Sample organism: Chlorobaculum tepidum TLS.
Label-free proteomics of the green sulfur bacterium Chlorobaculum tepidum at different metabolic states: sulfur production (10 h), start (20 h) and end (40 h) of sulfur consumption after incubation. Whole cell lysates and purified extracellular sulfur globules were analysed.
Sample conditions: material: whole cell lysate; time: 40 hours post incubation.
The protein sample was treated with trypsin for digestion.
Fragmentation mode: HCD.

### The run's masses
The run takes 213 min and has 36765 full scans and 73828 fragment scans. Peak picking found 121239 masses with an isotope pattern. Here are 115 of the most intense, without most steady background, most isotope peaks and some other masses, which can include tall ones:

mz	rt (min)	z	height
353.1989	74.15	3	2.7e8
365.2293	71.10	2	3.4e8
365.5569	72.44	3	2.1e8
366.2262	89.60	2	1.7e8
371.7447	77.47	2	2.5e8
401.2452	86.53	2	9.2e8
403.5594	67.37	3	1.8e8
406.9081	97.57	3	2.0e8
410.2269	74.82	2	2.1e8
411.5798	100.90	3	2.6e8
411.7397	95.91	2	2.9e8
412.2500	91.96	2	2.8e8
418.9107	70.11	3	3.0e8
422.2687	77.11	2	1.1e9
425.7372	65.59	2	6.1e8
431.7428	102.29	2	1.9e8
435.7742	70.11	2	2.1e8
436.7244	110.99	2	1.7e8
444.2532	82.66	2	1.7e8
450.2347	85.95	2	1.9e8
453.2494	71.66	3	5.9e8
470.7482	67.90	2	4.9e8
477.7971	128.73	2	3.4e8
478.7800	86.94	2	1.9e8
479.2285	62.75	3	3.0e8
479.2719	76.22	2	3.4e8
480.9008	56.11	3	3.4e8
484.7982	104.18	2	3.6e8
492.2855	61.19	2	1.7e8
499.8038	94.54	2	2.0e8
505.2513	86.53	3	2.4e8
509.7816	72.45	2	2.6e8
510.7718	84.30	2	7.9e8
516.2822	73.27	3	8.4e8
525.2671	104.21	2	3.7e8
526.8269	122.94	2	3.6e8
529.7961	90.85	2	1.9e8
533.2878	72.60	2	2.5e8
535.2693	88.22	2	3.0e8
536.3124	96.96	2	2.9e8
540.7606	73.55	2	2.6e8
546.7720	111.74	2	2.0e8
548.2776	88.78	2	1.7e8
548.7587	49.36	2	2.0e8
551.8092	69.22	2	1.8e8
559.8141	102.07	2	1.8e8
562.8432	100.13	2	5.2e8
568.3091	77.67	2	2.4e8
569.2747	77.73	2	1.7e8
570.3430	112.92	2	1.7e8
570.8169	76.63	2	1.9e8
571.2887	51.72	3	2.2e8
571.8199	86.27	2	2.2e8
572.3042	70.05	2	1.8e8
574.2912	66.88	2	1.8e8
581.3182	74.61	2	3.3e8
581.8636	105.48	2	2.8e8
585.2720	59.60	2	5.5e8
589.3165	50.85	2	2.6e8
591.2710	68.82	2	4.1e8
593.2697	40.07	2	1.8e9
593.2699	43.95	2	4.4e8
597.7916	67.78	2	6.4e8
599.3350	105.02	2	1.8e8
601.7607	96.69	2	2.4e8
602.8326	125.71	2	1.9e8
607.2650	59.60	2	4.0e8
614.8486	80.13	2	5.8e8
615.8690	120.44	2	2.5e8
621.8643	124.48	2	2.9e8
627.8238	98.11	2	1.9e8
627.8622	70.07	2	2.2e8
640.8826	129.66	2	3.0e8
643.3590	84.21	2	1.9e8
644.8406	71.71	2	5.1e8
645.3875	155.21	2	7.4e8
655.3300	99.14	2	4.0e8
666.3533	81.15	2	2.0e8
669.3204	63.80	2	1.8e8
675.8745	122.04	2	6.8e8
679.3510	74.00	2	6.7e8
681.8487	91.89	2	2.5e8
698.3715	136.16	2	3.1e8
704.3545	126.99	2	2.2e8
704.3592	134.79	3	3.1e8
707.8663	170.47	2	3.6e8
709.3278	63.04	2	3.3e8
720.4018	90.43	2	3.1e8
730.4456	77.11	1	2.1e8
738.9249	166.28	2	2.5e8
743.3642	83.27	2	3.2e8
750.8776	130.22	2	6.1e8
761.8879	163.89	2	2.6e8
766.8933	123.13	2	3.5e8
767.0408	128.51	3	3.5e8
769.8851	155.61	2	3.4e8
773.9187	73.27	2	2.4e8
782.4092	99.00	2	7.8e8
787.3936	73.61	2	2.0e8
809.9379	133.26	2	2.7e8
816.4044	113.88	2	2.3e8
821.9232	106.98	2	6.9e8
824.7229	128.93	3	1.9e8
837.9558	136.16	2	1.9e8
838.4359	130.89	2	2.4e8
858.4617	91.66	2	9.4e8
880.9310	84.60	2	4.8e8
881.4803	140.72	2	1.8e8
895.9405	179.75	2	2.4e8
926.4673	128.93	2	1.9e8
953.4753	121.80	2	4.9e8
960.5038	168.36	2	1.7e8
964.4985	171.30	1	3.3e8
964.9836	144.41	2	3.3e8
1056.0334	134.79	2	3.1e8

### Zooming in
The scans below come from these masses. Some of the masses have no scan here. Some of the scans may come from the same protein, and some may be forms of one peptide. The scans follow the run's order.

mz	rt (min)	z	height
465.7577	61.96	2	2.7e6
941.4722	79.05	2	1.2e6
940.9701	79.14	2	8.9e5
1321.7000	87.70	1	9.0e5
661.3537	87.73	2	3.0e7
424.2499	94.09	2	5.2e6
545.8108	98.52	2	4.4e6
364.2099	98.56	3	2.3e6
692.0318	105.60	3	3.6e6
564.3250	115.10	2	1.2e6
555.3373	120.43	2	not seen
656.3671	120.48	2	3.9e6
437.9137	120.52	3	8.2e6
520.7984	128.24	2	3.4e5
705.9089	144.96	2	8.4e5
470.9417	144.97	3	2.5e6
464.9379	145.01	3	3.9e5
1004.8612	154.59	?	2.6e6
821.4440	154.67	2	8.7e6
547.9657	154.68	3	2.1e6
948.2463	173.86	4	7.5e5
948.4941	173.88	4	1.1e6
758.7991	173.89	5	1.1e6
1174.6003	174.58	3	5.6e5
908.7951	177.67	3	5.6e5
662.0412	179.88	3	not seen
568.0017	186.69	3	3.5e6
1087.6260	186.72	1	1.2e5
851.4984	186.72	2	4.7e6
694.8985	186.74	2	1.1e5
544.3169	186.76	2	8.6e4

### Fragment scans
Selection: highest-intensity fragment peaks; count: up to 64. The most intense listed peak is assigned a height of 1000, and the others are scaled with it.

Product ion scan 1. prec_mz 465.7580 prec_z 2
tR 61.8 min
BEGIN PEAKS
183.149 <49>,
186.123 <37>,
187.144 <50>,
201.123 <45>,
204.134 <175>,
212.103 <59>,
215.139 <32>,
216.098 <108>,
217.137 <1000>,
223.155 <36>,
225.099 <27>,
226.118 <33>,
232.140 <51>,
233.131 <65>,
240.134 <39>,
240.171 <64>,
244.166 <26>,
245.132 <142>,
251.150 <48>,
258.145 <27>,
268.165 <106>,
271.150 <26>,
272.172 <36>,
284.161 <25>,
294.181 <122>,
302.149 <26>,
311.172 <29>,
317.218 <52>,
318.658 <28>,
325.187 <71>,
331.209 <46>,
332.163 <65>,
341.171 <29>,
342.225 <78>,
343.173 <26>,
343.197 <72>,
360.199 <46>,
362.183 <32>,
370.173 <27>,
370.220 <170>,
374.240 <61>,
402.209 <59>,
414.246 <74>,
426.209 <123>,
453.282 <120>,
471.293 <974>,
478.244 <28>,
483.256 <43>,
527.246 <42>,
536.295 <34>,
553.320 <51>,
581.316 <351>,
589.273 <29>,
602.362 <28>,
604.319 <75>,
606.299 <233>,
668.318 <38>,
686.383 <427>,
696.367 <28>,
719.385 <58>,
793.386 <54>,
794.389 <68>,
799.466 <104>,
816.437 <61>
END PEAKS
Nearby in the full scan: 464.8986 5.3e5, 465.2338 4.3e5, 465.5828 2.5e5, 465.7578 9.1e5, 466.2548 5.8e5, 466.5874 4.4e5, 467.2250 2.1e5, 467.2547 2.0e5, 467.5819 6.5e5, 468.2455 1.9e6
Top candidate: MLSQPGIGK
Probability: 0.99
Protein: Protein translocase subunit SecA (secA, Q8KD18)
Annotated peaks: 204.13 y(2)+, 317.22 y(3)+, 374.24 y(4)+, 471.29 y(5)+, 686.38 y(7)+, 799.47 y(8)+, 245.13 b(2)+, 332.16 b(3)+, 186.12 y(2)-H2O+, 217.14 a(2)+, 201.12 int LS, 216.10 int SQ, 226.12 int QP, 268.17 int PGI, 325.19 int PGIG, 370.17 int SQPG

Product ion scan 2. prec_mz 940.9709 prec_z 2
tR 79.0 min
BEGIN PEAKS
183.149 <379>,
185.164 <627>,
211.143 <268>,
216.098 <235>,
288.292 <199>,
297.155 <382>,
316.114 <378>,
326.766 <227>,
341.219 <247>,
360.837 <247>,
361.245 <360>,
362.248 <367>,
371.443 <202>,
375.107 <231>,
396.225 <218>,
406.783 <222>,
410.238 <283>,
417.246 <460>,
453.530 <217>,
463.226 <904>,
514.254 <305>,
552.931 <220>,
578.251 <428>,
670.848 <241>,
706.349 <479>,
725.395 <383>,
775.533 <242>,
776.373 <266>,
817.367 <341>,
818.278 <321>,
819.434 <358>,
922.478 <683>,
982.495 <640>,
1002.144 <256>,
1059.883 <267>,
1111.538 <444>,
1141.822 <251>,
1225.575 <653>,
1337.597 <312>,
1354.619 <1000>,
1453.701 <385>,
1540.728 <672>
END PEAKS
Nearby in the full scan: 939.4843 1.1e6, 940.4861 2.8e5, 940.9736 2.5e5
Top candidate: LVQSVENEYLKDNSSR
Probability: 0.99
Protein: Protein translocase subunit SecA (secA, Q8KD18)
Annotated peaks: 463.23 y(4)+, 578.25 y(5)+, 706.35 y(6)+, 819.43 y(7)+, 982.50 y(8)+, 1111.54 y(9)+, 1225.58 y(10)+, 1354.62 y(11)+, 1453.70 y(12)+, 1540.73 y(13)+, 341.22 b(3)+, 1337.60 y(11)-NH3+, 410.24 b(4)-H2O+, 185.16 a(2)+, 216.10 int QS

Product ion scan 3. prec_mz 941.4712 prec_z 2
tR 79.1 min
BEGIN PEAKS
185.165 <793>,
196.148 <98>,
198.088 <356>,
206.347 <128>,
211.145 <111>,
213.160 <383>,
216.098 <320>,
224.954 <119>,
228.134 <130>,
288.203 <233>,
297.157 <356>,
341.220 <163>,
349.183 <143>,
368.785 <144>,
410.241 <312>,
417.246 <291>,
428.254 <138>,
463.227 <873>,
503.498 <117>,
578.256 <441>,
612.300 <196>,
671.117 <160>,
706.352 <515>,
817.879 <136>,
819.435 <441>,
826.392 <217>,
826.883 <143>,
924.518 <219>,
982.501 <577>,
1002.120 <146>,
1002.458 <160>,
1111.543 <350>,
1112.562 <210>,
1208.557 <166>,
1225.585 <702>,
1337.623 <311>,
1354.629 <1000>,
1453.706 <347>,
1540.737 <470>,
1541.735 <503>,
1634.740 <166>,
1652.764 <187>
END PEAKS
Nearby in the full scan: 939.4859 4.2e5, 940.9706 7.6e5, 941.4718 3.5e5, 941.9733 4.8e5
Top candidate: LVQSVENEYLKDNSSR selected as M+1
Probability: 0.99
Protein: Protein translocase subunit SecA (secA, Q8KD18)
Annotated peaks: 349.18 y(3)+, 463.23 y(4)+, 578.26 y(5)+, 706.35 y(6)+, 819.44 y(7)+, 982.50 y(8)+, 1111.54 y(9)+, 1225.59 y(10)+, 1354.63 y(11)+, 1453.71 y(12)+, 1540.74 y(13)+, 213.16 b(2)+, 341.22 b(3)+, 428.25 b(4)+, 1208.56 y(10)-NH3+, 826.39 y(14)-NH3++, 410.24 b(4)-H2O+, 185.17 a(2)+, 198.09 int QS-H2O, 216.10 int QS, 228.13 int VQ, 1541.74 y(13)+ isotope

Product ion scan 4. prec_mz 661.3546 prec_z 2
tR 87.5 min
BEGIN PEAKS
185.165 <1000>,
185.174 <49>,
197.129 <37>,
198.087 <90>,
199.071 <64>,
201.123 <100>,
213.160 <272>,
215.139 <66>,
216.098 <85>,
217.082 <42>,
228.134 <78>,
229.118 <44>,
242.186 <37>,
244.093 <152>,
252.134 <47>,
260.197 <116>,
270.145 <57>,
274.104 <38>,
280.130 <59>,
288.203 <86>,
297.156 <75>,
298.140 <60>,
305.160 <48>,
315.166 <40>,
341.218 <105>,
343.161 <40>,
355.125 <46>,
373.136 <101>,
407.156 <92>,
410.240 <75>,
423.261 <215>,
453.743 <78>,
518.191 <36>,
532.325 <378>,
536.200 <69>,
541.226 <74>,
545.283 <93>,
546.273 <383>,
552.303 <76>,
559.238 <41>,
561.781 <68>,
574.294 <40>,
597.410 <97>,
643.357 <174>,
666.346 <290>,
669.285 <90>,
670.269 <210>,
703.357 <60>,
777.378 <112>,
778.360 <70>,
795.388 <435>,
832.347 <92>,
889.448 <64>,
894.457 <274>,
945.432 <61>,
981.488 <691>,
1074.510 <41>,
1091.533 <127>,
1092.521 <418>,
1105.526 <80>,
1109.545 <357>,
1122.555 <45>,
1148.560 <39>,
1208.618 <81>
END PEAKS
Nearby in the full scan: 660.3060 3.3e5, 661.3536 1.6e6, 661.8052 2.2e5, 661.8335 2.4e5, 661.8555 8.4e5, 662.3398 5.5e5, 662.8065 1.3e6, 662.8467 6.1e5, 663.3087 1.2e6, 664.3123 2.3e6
Against scan 2, this peptide measures about 559.23 Da lighter. Recurring here: that scan's b(3)+. Moved by the same mass: that scan's y(7)+ to 260.20 (y(2)+ here), y(8)+ to 423.26 (y(3)+ here), y(9)+ to 552.30 (y(4)+ here), y(10)+ to 666.35 (y(5)+ here), y(11)+ to 795.39 (y(6)+ here).
Top candidate: LVQSVENEYLK
Probability: 0.99
Protein: Protein translocase subunit SecA (secA, Q8KD18)
Annotated peaks: 260.20 y(2)+, 423.26 y(3)+, 552.30 y(4)+, 666.35 y(5)+, 795.39 y(6)+, 894.46 y(7)+, 981.49 y(8)+, 1109.55 y(9)+, 1208.62 y(10)+, 213.16 b(2)+, 341.22 b(3)+, 242.19 y(2)-H2O+, 777.38 y(6)-H2O+, 778.36 y(6)-NH3+, 1091.53 y(9)-H2O+, 1092.52 y(9)-NH3+, 546.27 y(9)-H2O++, 410.24 b(4)-H2O+, 185.17 a(2)+, 198.09 int QS-H2O, 201.12 int VE-CO, 216.10 int QS, 228.13 int VQ, 229.12 int VE, 244.09 int EN, 297.16 int VQS-H2O, 315.17 int VQS, 343.16 int VEN, 355.13 int ENE-H2O, 373.14 int ENE, 407.16 int NEY, 536.20 int ENEY

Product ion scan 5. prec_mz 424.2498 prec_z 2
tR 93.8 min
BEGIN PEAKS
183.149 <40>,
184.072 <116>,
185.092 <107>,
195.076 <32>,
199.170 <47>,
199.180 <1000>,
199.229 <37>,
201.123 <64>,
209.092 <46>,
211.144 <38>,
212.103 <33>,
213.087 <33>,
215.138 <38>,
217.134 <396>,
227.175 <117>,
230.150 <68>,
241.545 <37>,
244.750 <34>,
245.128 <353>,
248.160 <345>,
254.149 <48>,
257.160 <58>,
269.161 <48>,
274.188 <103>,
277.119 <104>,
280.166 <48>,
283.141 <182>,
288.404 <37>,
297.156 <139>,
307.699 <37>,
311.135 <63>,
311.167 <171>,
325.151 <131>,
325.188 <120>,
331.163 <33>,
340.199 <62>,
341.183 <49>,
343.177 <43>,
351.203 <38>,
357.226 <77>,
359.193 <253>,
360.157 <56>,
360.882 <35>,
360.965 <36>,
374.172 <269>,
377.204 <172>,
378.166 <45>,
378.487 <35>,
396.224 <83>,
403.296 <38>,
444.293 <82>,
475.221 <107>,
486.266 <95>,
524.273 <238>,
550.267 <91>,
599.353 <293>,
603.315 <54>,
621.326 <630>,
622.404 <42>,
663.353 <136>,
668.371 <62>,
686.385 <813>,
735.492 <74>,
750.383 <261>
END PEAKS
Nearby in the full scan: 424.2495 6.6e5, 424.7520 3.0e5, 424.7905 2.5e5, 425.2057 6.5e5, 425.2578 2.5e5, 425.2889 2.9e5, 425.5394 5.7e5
Top candidate: LIPFETK
Probability: 0.95
Protein: Protein translocase subunit SecA (secA, Q8KD18)
Annotated peaks: 248.16 y(2)+, 377.20 y(3)+, 524.27 y(4)+, 621.33 y(5)+, 311.17 y(5)++, 227.18 b(2)+, 230.15 y(2)-H2O+, 359.19 y(3)-H2O+, 603.32 y(5)-H2O+, 199.18 a(2)+, 360.16 int FET-H2O, 374.17 int PFE, 378.17 int FET, 475.22 int PFET

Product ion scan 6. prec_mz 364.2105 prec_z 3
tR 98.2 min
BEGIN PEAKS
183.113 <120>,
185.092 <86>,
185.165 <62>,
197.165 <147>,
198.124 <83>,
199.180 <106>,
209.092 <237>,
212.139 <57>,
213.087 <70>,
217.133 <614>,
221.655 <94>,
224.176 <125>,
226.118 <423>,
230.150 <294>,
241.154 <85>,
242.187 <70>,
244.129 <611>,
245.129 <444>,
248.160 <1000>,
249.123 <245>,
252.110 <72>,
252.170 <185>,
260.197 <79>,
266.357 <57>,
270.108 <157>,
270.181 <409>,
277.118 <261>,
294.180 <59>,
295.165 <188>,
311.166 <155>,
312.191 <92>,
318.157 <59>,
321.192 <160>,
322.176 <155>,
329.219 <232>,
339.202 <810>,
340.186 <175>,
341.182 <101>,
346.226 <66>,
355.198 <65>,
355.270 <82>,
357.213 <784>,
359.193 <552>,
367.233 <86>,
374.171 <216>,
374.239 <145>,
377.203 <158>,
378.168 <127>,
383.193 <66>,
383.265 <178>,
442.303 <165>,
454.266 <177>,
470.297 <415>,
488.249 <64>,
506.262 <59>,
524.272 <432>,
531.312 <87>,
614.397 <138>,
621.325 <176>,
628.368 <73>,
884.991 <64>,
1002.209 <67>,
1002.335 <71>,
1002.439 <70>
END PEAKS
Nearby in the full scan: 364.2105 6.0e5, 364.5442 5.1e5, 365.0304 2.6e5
Against scan 5, this peptide measures about 243.12 Da heavier. The peaks in common include scan 5's y(2)+, y(3)+, y(4)+, y(5)+ and y(5)++. Moved by the same mass: that scan's b(2)+ to 470.30 (b(4)+ here).
Top candidate: DKLIPFETK
Probability: 0.99
Protein: Protein translocase subunit SecA (secA, Q8KD18)
Annotated peaks: 248.16 y(2)+, 377.20 y(3)+, 524.27 y(4)+, 621.33 y(5)+, 311.17 y(5)++, 244.13 b(2)+, 357.21 b(3)+, 470.30 b(4)+, 230.15 y(2)-H2O+, 359.19 y(3)-H2O+, 506.26 y(4)-H2O+, 226.12 b(2)-H2O+, 339.20 b(3)-H2O+, 340.19 b(3)-NH3+, 329.22 a(3)+, 442.30 a(4)+, 217.13 int PF-CO, 242.19 int KL, 245.13 int PF, 249.12 int FE-CO, 277.12 int FE, 355.27 int KLI, 374.17 int PFE, 378.17 int FET

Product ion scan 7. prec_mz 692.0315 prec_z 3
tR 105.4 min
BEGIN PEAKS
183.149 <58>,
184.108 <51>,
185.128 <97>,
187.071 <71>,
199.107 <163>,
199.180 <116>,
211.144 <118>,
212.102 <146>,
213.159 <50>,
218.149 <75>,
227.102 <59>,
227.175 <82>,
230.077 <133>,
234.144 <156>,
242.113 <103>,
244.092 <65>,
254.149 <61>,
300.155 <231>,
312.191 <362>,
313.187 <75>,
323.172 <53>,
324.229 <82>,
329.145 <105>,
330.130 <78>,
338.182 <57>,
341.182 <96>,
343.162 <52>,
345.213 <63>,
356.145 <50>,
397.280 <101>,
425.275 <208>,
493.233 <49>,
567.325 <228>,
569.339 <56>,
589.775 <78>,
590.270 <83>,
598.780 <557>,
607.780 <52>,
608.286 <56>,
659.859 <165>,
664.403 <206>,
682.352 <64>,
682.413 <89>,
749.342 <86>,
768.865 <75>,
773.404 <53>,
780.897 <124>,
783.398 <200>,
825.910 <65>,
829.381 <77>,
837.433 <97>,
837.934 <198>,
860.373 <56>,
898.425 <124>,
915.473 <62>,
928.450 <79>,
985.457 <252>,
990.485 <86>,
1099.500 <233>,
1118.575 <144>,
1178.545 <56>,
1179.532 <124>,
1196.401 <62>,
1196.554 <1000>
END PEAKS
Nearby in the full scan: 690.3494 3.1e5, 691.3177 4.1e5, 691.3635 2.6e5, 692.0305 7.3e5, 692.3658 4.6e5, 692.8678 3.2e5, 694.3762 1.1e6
Top candidate: TPLIISGPVPNSDTDTKYR
Probability: 0.99
Protein: Protein translocase subunit SecA (secA, Q8KD18)
Annotated peaks: 338.18 y(2)+, 567.33 y(4)+, 682.35 y(5)+, 783.40 y(6)+, 898.43 y(7)+, 985.46 y(8)+, 493.23 y(8)++, 1099.50 y(9)+, 1196.55 y(10)+, 598.78 y(10)++, 768.87 y(14)++, 199.11 b(2)+, 312.19 b(3)+, 425.28 b(4)+, 682.41 b(7)+, 1178.55 y(10)-H2O+, 1179.53 y(10)-NH3+, 589.78 y(10)-H2O++, 590.27 y(10)-NH3++, 664.40 b(7)-H2O+, 397.28 a(4)+, 183.15 int PL-CO, 184.11 int PN-CO, 199.18 int LI-CO, 211.14 int PL, 212.10 int PN, 227.18 int LI, 242.11 int SGP, 254.15 int GPV, 324.23 int PLI, 341.18 int SGPV

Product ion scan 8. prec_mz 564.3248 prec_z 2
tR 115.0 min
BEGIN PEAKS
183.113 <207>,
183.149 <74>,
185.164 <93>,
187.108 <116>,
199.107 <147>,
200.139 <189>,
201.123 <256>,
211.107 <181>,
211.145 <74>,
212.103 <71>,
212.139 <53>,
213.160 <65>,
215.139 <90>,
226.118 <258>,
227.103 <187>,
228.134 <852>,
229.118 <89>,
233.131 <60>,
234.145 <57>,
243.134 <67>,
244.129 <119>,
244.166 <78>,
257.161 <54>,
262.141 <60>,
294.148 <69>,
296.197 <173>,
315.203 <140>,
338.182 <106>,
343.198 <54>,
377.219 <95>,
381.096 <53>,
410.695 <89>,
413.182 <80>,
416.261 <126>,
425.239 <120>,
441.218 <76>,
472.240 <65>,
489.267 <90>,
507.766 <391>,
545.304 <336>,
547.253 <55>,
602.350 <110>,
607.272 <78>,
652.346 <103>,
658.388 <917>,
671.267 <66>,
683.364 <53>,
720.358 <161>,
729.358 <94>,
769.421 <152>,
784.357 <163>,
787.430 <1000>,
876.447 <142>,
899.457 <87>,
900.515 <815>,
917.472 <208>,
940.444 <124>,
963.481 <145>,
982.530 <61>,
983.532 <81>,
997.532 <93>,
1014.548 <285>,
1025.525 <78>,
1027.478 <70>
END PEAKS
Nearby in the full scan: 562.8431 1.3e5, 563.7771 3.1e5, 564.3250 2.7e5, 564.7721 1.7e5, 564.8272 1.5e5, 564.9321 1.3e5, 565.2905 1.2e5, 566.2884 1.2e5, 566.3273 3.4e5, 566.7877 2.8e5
Top candidate: LNIELEQLR
Probability: 0.99
Protein: Protein translocase subunit SecA (secA, Q8KD18)
Annotated peaks: 416.26 y(3)+, 545.30 y(4)+, 658.39 y(5)+, 787.43 y(6)+, 900.52 y(7)+, 1014.55 y(8)+, 228.13 b(2)+, 769.42 y(6)-H2O+, 997.53 y(8)-NH3+, 211.11 b(2)-NH3+, 200.14 a(2)+, 215.14 int IE-CO, 243.13 int IE
Likely co-fragmented peptide: VSGVLDDFM[+15.9949]K, 2+, precursor 563.78. Ions: 187.11 b(2)+, 244.13 b(3)+, 294.15 y(2)+, 343.20 b(4)+, 441.22 y(3)+, 671.27 y(5)+, 784.36 y(6)+, 940.44 y(8)+, 1027.48 y(9)+

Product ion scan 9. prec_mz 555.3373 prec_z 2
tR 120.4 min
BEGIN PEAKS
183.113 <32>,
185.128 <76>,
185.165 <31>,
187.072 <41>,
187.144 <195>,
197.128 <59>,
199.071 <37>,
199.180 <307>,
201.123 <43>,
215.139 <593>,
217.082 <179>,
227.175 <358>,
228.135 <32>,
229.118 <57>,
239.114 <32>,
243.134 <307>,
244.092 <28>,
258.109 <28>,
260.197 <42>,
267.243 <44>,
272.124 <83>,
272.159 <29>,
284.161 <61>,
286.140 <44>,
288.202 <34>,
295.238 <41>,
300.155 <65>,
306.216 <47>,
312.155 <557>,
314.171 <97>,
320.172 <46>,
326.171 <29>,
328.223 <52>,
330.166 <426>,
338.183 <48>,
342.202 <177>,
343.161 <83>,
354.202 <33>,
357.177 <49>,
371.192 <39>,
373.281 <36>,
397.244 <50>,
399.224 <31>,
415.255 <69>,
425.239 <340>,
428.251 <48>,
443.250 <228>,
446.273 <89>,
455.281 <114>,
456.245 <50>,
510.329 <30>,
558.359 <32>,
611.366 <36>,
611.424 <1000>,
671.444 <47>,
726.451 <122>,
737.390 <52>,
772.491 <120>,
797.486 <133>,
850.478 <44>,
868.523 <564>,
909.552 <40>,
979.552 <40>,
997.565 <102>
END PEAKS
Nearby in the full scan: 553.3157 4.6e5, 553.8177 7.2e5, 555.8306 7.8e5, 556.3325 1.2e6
Top candidate: SLHTIGQLLK
Probability: 0.80
Protein: Protein translocase subunit SecA (secA, Q8KD18), if the peptide is right
Annotated peaks: 260.20 y(2)+, 373.28 y(3)+, 558.36 y(5)+, 671.44 y(6)+, 772.49 y(7)+, 909.55 y(8)+, 455.28 y(8)++, 201.12 b(2)+, 338.18 b(3)+, 737.39 b(7)+, 850.48 b(8)+, 446.27 y(8)-H2O++, 183.11 b(2)-H2O+, 320.17 b(3)-H2O+

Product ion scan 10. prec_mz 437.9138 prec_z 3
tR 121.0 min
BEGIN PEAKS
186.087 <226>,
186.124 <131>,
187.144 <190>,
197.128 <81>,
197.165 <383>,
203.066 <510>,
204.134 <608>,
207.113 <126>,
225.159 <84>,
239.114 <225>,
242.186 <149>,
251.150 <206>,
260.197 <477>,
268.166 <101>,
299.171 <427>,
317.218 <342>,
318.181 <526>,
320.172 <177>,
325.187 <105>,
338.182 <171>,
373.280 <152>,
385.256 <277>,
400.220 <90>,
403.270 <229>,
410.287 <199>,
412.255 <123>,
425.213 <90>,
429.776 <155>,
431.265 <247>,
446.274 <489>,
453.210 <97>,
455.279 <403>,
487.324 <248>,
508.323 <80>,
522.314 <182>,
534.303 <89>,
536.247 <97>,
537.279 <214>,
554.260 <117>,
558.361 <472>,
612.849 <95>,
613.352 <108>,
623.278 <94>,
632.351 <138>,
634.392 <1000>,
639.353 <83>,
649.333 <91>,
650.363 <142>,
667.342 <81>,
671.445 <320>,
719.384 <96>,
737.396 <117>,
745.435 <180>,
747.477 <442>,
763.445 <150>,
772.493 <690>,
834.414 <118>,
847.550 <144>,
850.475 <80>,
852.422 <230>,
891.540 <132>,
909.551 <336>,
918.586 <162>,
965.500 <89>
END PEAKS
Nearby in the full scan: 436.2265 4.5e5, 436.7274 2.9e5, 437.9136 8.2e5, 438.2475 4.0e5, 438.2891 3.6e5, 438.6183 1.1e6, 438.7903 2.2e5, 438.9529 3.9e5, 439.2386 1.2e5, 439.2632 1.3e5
Top candidate: SDSLHTIGQLLK
Probability: 0.99
Protein: Protein translocase subunit SecA (secA, Q8KD18)
Annotated peaks: 260.20 y(2)+, 373.28 y(3)+, 187.14 y(3)++, 558.36 y(5)+, 671.45 y(6)+, 772.49 y(7)+, 909.55 y(8)+, 455.28 y(8)++, 612.85 y(11)++, 203.07 b(2)+, 242.19 y(2)-H2O+, 891.54 y(8)-H2O+, 446.27 y(8)-H2O++, 623.28 b(6)-H2O+, 299.17 int IGQ, 320.17 int SLH-H2O, 338.18 int SLH, 400.22 int TIGQ, 412.26 int IGQL, 453.21 int DSLH, 613.35 y(11)++ isotope
Likely co-fragmented peptide: GLKPAVLIHPIR, 3+, precursor 438.62. Ions: 385.26 y(3)+, 522.31 y(4)+, 847.55 y(7)+, 918.59 y(8)+

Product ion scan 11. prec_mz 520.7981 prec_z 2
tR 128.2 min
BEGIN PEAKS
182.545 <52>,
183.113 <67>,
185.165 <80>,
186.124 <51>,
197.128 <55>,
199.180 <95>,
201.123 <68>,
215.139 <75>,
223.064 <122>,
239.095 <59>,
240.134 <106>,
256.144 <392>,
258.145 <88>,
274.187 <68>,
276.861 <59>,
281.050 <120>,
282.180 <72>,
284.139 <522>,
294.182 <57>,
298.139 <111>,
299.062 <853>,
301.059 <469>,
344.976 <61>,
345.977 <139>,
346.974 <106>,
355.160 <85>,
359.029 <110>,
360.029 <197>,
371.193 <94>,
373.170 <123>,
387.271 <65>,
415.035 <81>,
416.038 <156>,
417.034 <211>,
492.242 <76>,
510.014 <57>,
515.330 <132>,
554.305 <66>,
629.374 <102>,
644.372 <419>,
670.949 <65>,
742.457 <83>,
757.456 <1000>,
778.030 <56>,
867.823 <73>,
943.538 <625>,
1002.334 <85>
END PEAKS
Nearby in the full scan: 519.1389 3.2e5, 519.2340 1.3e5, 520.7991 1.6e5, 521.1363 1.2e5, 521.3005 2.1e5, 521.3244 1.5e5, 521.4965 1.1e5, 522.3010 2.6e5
Top candidate: PWIEQLVR
Probability: 0.99
Protein: Protein translocase subunit SecA (secA, Q8KD18)
Annotated peaks: 274.19 y(2)+, 387.27 y(3)+, 515.33 y(4)+, 644.37 y(5)+, 757.46 y(6)+, 943.54 y(7)+, 284.14 b(2)+, 256.14 a(2)+, 371.19 int IEQ

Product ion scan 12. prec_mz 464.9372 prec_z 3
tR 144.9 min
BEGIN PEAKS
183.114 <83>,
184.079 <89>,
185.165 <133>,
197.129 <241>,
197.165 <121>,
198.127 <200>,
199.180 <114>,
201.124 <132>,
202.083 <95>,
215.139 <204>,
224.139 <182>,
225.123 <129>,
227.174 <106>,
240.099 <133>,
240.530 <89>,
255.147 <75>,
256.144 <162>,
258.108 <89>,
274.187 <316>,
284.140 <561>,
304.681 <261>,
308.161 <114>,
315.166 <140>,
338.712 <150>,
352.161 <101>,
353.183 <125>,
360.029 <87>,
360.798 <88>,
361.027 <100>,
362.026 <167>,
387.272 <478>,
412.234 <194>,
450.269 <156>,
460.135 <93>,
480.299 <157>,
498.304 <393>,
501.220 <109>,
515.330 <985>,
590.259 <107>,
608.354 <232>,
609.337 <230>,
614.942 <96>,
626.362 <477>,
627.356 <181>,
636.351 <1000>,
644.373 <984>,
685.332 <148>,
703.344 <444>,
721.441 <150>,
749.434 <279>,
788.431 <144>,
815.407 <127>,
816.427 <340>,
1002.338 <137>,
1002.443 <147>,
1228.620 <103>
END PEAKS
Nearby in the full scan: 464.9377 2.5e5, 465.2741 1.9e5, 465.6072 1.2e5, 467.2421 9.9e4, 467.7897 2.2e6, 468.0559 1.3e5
Top candidate: [-18.0106]-EIKPWIEQLVR
Probability: 0.40
Protein: Protein translocase subunit SecA (secA, Q8KD18), if the peptide is right
Annotated peaks: 274.19 y(2)+, 387.27 y(3)+, 515.33 y(4)+, 644.37 y(5)+, 225.12 b(2)+, 450.27 b(4)+, 636.35 b(5)+, 749.43 b(6)+, 498.30 y(4)-NH3+, 626.36 y(5)-H2O+, 197.13 a(2)+, 608.35 a(5)+, 721.44 a(6)+, 240.10 int EQ-H2O, 256.14 int PW-CO, 258.11 int EQ, 284.14 int PW, 412.23 int KPW

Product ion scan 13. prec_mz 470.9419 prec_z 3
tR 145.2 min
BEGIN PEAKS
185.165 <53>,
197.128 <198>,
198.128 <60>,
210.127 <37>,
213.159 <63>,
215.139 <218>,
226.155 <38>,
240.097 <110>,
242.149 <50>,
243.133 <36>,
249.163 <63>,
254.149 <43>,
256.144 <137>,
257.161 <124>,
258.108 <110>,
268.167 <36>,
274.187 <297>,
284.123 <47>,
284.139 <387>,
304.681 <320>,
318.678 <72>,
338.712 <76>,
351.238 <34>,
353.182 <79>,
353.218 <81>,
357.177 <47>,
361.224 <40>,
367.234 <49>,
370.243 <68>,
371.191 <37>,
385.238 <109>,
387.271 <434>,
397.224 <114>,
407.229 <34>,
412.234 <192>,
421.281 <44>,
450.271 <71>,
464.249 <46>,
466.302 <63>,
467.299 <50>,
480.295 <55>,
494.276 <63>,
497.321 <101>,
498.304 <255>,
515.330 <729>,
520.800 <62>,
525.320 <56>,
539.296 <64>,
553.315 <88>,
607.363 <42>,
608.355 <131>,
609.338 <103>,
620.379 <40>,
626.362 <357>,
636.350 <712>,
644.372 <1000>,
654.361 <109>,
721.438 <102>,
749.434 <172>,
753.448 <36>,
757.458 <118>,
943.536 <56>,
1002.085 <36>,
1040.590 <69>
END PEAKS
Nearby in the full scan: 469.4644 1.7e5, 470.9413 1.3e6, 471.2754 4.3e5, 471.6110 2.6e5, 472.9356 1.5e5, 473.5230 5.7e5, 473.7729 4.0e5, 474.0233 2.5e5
Against scan 11, the neutral mass is about 370.22 Da heavier. Shared peaks include scan 11's y(2)+, y(3)+, y(4)+, y(5)+, y(6)+ and y(7)+. Moved by the same mass: that scan's b(2)+ to 654.36 (b(5)+ here).
Top candidate: EIKPWIEQLVR
Probability: 0.99
Protein: Protein translocase subunit SecA (secA, Q8KD18)
Annotated peaks: 274.19 y(2)+, 387.27 y(3)+, 515.33 y(4)+, 644.37 y(5)+, 757.46 y(6)+, 943.54 y(7)+, 1040.59 y(8)+, 520.80 y(8)++, 243.13 b(2)+, 654.36 b(5)+, 257.16 y(2)-NH3+, 370.24 y(3)-NH3+, 497.32 y(4)-H2O+, 498.30 y(4)-NH3+, 626.36 y(5)-H2O+, 353.22 b(3)-H2O+, 450.27 b(4)-H2O+, 636.35 b(5)-H2O+, 318.68 b(5)-H2O++, 749.43 b(6)-H2O+, 215.14 a(2)+, 185.17 int LV-CO, 213.16 int LV, 226.16 int KP, 240.10 int EQ-H2O, 242.15 int QL, 256.14 int PW-CO, 258.11 int EQ, 284.14 int PW, 353.18 int IEQ-H2O, 371.19 int IEQ, 397.22 int PWI, 412.23 int KPW, 525.32 int IKPW

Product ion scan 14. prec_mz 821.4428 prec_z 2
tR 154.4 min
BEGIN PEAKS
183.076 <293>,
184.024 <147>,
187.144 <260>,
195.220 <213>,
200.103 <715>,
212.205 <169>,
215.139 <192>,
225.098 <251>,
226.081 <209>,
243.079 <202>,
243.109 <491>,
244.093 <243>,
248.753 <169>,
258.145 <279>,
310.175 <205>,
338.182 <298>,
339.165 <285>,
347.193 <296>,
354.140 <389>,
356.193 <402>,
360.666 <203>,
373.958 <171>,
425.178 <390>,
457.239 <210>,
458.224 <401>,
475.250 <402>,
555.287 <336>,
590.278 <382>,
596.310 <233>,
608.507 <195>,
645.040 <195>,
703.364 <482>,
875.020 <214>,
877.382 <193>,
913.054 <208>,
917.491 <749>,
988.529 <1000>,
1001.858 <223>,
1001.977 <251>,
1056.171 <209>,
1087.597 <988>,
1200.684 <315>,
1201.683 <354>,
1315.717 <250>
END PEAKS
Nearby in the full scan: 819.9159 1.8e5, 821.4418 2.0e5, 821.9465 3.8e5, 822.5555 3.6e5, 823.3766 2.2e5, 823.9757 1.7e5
Top candidate: AQQNLVATLLDQAEK
Probability: 0.99
Protein: Protein translocase subunit SecA (secA, Q8KD18)
Annotated peaks: 347.19 y(3)+, 475.25 y(4)+, 590.28 y(5)+, 703.36 y(6)+, 917.49 y(8)+, 988.53 y(9)+, 1087.60 y(10)+, 1200.68 y(11)+, 200.10 b(2)+, 555.29 b(5)+, 258.15 y(2)-H2O+, 457.24 y(4)-H2O+, 458.22 y(4)-NH3+, 183.08 b(2)-NH3+, 425.18 b(4)-NH3+, 187.14 int TL-CO, 215.14 int TL, 243.11 int QN, 244.09 int DQ, 356.19 int QNL, 1201.68 y(11)+ isotope

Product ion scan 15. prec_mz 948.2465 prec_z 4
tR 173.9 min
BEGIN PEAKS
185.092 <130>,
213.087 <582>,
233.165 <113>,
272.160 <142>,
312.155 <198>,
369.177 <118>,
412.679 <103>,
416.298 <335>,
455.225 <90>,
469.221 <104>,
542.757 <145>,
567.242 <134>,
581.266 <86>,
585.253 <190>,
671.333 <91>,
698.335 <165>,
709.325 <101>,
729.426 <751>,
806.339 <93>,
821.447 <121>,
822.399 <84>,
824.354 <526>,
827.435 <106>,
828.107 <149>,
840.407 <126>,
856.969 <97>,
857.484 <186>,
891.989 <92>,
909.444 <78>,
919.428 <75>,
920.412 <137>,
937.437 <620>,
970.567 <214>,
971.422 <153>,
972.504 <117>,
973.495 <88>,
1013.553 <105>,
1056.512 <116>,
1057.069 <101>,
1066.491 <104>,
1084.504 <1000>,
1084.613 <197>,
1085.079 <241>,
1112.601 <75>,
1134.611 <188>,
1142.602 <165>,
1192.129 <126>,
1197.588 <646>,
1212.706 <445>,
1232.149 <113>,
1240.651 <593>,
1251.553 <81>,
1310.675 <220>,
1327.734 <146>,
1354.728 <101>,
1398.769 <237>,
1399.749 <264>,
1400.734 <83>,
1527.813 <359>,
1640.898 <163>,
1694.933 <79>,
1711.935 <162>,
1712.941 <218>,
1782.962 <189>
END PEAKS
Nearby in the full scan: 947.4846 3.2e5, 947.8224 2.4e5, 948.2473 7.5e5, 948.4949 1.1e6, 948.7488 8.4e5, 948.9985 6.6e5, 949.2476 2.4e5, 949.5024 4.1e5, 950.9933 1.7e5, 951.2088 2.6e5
Top candidate: LSHQDQDLFLLPDVGSEIAAIEADKNLQPTDKIR
Probability: 0.99
Protein: Protein translocase subunit SecA (secA, Q8KD18)
Annotated peaks: 416.30 y(3)+, 729.43 y(6)+, 857.48 y(7)+, 970.57 y(8)+, 1084.61 y(9)+, 1212.71 y(10)+, 1327.73 y(11)+, 1398.77 y(12)+, 1527.81 y(13)+, 1640.90 y(14)+, 1711.94 y(15)+, 1782.96 y(16)+, 891.99 y(16)++, 1085.08 y(20)++, 1134.61 y(21)++, 1192.13 y(22)++, 1240.65 y(23)++, 827.44 y(23)+++, 581.27 b(5)+, 709.33 b(6)+, 824.35 b(7)+, 412.68 b(7)++, 937.44 b(8)+, 469.22 b(8)++, 1084.50 b(9)+, 542.76 b(9)++, 1197.59 b(10)+, 1310.68 b(11)+, 1232.15 y(23)-NH3++, 806.34 b(7)-H2O+, 919.43 b(8)-H2O+, 920.41 b(8)-NH3+, 1066.49 b(9)-H2O+, 909.44 a(8)+, 1056.51 a(9)+, 185.09 int PD-CO, 213.09 int PD, 312.16 int PDV, 369.18 int PDVG, 585.25 int PDVGSE, 1712.94 y(15)+ isotope

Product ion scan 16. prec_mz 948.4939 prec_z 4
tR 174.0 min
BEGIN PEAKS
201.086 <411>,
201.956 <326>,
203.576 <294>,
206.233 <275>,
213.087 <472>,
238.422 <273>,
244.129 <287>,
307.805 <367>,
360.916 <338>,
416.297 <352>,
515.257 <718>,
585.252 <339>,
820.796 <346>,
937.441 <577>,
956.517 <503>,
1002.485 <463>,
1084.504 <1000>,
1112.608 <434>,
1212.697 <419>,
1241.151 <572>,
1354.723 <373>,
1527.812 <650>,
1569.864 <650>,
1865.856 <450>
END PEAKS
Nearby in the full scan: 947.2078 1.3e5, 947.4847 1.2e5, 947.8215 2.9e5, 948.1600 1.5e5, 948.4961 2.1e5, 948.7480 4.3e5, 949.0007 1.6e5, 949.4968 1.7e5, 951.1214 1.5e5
Top candidate: LSHQDQDLFLLPDVGSEIAAIEADKN[+0.9840]LQPTDKIR
Probability: 0.40
Other candidates: LSHQDQDLFLLPDVGSEIAAIEADKNLQPTDKIR selected as M+1 - 0.10; LSHQDQDLFLLPDVGSEIAAIEADKNLQ[+0.9840]PTDKIR - 0.05
Either deamidation, or the instrument picked a heavier isotope.
Protein: Protein translocase subunit SecA (secA, Q8KD18), if the peptide is right
Annotated peaks for the leading candidate: 416.30 y(3)+, 1241.15 y(23)++, 937.44 b(8)+, 1084.50 b(9)+, 244.13 int VGS, 585.25 int PDVGSE

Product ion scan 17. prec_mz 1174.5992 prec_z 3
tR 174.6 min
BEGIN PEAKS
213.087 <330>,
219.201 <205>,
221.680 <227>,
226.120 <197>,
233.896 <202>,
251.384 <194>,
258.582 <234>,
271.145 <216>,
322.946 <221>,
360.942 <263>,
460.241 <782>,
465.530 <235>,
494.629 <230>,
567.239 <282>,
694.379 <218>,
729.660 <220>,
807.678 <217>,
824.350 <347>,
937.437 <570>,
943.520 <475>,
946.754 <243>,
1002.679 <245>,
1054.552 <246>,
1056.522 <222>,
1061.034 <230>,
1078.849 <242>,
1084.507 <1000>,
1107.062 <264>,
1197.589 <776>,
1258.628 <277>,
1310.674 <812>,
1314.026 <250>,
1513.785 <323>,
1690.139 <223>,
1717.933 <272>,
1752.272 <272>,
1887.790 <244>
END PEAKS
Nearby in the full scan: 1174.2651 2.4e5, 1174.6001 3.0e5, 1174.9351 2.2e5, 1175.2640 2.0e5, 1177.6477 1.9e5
Top candidate: LSHQDQDLFLLPDVGSEIAAIEADKNLQPTDK selected as M+1
Probability: 0.90
Protein: Protein translocase subunit SecA (secA, Q8KD18)
Annotated peaks: 460.24 y(4)+, 943.52 y(8)+, 1258.63 y(11)+, 1513.79 y(14)+, 824.35 b(7)+, 937.44 b(8)+, 1084.51 b(9)+, 1197.59 b(10)+, 1310.67 b(11)+, 213.09 int PD, 226.12 int QP

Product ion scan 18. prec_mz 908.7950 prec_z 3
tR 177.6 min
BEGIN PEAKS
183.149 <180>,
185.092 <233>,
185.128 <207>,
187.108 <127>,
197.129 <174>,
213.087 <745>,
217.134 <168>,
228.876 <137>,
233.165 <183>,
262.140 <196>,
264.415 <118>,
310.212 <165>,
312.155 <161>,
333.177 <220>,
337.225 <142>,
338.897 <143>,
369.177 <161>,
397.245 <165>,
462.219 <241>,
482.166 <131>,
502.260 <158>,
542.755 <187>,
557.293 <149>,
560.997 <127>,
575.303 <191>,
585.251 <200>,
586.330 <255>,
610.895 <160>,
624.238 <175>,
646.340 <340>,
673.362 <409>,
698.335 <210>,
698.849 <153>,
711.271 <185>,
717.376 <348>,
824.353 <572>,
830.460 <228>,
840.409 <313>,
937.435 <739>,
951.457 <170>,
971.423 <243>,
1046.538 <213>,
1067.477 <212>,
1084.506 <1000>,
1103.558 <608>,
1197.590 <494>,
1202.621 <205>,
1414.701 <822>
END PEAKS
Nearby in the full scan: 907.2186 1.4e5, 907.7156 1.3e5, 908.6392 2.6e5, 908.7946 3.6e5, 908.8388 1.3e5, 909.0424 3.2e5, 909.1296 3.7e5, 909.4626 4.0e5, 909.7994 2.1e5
Against scan 15, this peptide measures about 1065.59 Da lighter. Recurring here: that scan's b(7)+, b(8)+, b(9)+, b(9)++ and b(10)+. Moved by the same mass: scan 15's y(11)+ to 262.14 (y(2)+ here), y(12)+ to 333.18 (y(3)+ here), y(13)+ to 462.22 (y(4)+ here), y(14)+ to 575.30 (y(5)+ here), y(15)+ to 646.34 (y(6)+ here).
Top candidate: LSHQDQDLFLLPDVGSEIAAIEADK
Probability: 0.99
Protein: Protein translocase subunit SecA (secA, Q8KD18)
Annotated peaks: 262.14 y(2)+, 333.18 y(3)+, 462.22 y(4)+, 575.30 y(5)+, 646.34 y(6)+, 717.38 y(7)+, 830.46 y(8)+, 1046.54 y(10)+, 1103.56 y(11)+, 1202.62 y(12)+, 1414.70 y(14)+, 824.35 b(7)+, 937.44 b(8)+, 1084.51 b(9)+, 542.76 b(9)++, 1197.59 b(10)+, 557.29 y(5)-H2O+, 698.85 y(14)-H2O++, 1067.48 b(9)-NH3+, 185.09 int PD-CO, 185.13 int IA, 213.09 int PD, 312.16 int PDV, 369.18 int PDVG, 585.25 int PDVGSE

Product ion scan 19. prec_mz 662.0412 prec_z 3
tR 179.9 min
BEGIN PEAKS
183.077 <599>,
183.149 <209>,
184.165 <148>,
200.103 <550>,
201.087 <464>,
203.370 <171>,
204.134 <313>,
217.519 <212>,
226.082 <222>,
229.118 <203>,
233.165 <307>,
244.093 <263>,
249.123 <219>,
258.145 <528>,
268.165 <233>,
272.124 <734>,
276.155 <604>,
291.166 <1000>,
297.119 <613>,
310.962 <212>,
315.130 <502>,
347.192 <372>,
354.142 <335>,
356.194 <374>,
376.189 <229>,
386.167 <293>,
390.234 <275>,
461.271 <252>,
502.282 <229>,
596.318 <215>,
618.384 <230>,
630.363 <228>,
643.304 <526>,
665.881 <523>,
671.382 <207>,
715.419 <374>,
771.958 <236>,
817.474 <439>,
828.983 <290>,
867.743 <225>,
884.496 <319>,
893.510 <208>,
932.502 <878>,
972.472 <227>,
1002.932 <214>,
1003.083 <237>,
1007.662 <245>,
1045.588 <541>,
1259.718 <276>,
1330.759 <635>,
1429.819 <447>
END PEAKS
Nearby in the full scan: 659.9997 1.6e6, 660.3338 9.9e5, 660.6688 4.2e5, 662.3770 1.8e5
Relative to scan 14, the neutral mass is about 342.23 Da heavier. The peaks in common include scan 14's b(2)+. Moved by the same mass: scan 14's y(4)+ to 817.47 (y(7)+ here), y(5)+ to 932.50 (y(8)+ here), y(6)+ to 1045.59 (y(9)+ here), y(8)+ to 1259.72 (y(11)+ here), y(9)+ to 1330.76 (y(12)+ here).
Top candidate: AQQNLVATLLDQAEKTLK
Probability: 0.99
Protein: Protein translocase subunit SecA (secA, Q8KD18)
Annotated peaks: 618.38 y(5)+, 817.47 y(7)+, 932.50 y(8)+, 1045.59 y(9)+, 1259.72 y(11)+, 630.36 y(11)++, 1330.76 y(12)+, 665.88 y(12)++, 1429.82 y(13)+, 715.42 y(13)++, 771.96 y(14)++, 828.98 y(15)++, 200.10 b(2)+, 884.50 y(16)-NH3++, 183.08 b(2)-NH3+, 315.13 int DQA, 356.19 int QNL

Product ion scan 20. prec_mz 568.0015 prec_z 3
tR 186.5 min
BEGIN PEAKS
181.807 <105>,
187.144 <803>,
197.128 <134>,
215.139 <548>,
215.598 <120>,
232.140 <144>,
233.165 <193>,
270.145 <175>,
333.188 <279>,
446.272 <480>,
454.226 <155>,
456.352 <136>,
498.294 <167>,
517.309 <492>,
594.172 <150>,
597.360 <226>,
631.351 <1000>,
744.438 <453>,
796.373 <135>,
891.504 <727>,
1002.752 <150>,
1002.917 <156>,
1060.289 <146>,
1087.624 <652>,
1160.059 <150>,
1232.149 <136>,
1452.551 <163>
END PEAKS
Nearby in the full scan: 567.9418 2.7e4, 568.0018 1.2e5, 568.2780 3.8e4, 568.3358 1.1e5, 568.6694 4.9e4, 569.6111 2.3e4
Top candidate: TLVSTLPVFLNALTGR
Probability: 0.99
Protein: Protein translocase subunit SecA (secA, Q8KD18)
Annotated peaks: 232.14 y(2)+, 333.19 y(3)+, 446.27 y(4)+, 517.31 y(5)+, 631.35 y(6)+, 744.44 y(7)+, 891.50 y(8)+, 1087.62 y(10)+, 215.14 b(2)+, 197.13 b(2)-H2O+, 597.36 b(6)-H2O+, 187.14 a(2)+

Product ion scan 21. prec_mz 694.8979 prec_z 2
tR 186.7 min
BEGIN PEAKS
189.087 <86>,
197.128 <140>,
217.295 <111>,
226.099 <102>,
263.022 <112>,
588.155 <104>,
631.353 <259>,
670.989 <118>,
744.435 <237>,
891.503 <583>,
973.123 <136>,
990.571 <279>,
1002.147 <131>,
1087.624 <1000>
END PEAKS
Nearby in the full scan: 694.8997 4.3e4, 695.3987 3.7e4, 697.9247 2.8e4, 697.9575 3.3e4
Compared with scan 20, the neutral mass is about 313.20 Da lighter. Recurring here: that scan's y(6)+, y(7)+, y(8)+ and y(10)+.
Top candidate: STLPVFLNALTGR
Probability: 0.99
Protein: Protein translocase subunit SecA (secA, Q8KD18)
Annotated peaks: 631.35 y(6)+, 744.44 y(7)+, 891.50 y(8)+, 990.57 y(9)+, 1087.62 y(10)+, 189.09 b(2)+, 197.13 int PV

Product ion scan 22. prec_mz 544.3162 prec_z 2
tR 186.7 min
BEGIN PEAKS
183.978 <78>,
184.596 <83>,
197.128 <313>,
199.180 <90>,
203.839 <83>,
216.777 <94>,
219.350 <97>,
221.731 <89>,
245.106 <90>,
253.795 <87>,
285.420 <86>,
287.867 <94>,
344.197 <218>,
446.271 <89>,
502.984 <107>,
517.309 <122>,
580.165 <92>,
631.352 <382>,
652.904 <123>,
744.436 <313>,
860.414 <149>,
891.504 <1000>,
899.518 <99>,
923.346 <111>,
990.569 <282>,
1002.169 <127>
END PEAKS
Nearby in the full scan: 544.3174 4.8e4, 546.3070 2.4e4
Relative to scan 21, the neutral mass is about 301.16 Da lighter. The two peak together, so the shorter may have broken off the longer in the ion source. The peaks in common include that scan's y(6)+, y(7)+, y(8)+ and y(9)+.
Top candidate: PVFLNALTGR
Probability: 0.99
Protein: Protein translocase subunit SecA (secA, Q8KD18)
Annotated peaks: 446.27 y(4)+, 517.31 y(5)+, 631.35 y(6)+, 744.44 y(7)+, 891.50 y(8)+, 990.57 y(9)+, 197.13 b(2)+, 344.20 b(3)+

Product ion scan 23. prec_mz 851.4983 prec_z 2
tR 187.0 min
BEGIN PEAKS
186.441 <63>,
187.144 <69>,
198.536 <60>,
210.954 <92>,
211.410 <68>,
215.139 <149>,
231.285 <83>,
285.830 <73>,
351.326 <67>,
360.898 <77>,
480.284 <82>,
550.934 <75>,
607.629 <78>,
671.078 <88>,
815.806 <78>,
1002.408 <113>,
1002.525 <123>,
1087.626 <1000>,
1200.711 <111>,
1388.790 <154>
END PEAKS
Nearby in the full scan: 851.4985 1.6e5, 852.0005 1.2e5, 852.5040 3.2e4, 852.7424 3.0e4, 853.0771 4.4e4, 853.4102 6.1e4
Top candidate: TLVSTLPVFLNALTGR
Probability: 0.90
Protein: Protein translocase subunit SecA (secA, Q8KD18)
Annotated peaks: 1087.63 y(10)+, 1200.71 y(11)+, 1388.79 y(13)+, 215.14 b(2)+, 187.14 a(2)+

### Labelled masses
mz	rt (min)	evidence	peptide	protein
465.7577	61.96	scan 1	MLSQPGIGK	secA
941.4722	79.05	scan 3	LVQSVENEYLKDNSSR selected as M+1	secA
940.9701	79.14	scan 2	LVQSVENEYLKDNSSR	secA
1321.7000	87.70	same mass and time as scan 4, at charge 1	LVQSVENEYLK	secA
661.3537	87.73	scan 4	LVQSVENEYLK	secA
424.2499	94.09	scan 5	LIPFETK	secA
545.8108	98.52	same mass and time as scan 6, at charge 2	DKLIPFETK	secA
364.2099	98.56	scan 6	DKLIPFETK	secA
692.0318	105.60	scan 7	TPLIISGPVPNSDTDTKYR	secA
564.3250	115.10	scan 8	LNIELEQLR	secA
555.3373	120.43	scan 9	SLHTIGQLLK (uncertain)	secA, if the peptide is right
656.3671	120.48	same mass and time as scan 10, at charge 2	SDSLHTIGQLLK	secA
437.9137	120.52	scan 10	SDSLHTIGQLLK	secA
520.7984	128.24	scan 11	PWIEQLVR	secA
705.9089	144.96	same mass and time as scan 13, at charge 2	EIKPWIEQLVR	secA
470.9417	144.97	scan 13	EIKPWIEQLVR	secA
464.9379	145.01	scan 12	[-18.0106]-EIKPWIEQLVR (only a guess)	secA, if the peptide is right
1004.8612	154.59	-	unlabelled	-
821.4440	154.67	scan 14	AQQNLVATLLDQAEK	secA
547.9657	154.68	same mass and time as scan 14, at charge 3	AQQNLVATLLDQAEK	secA
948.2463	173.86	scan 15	LSHQDQDLFLLPDVGSEIAAIEADKNLQPTDKIR	secA
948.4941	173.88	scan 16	LSHQDQDLFLLPDVGSEIAAIEADKN[+0.9840]LQPTDKIR (only a guess)	secA, if the peptide is right
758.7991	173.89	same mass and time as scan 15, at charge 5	LSHQDQDLFLLPDVGSEIAAIEADKNLQPTDKIR	secA
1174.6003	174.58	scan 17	LSHQDQDLFLLPDVGSEIAAIEADKNLQPTDK selected as M+1	secA
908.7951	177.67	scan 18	LSHQDQDLFLLPDVGSEIAAIEADK	secA
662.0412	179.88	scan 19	AQQNLVATLLDQAEKTLK	secA
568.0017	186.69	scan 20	TLVSTLPVFLNALTGR	secA
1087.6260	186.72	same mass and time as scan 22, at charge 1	PVFLNALTGR	secA
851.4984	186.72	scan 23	TLVSTLPVFLNALTGR	secA
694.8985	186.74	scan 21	STLPVFLNALTGR	secA
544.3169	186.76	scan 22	PVFLNALTGR	secA

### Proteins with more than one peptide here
- Scans 1, 2, 3, 4, 5, 6, 7, 8, 10, 11, 13, 14, 15, 17, 18, 19, 20, 21, 22 and 23: 18 peptides of Protein translocase subunit SecA (secA, Q8KD18). These scans cover residues 55-63, 84-92, 165-180, 277-324, 352-376, 408-441 and 454-465 of its 1031 residues. Scans 9, 12 and 16 may belong here too.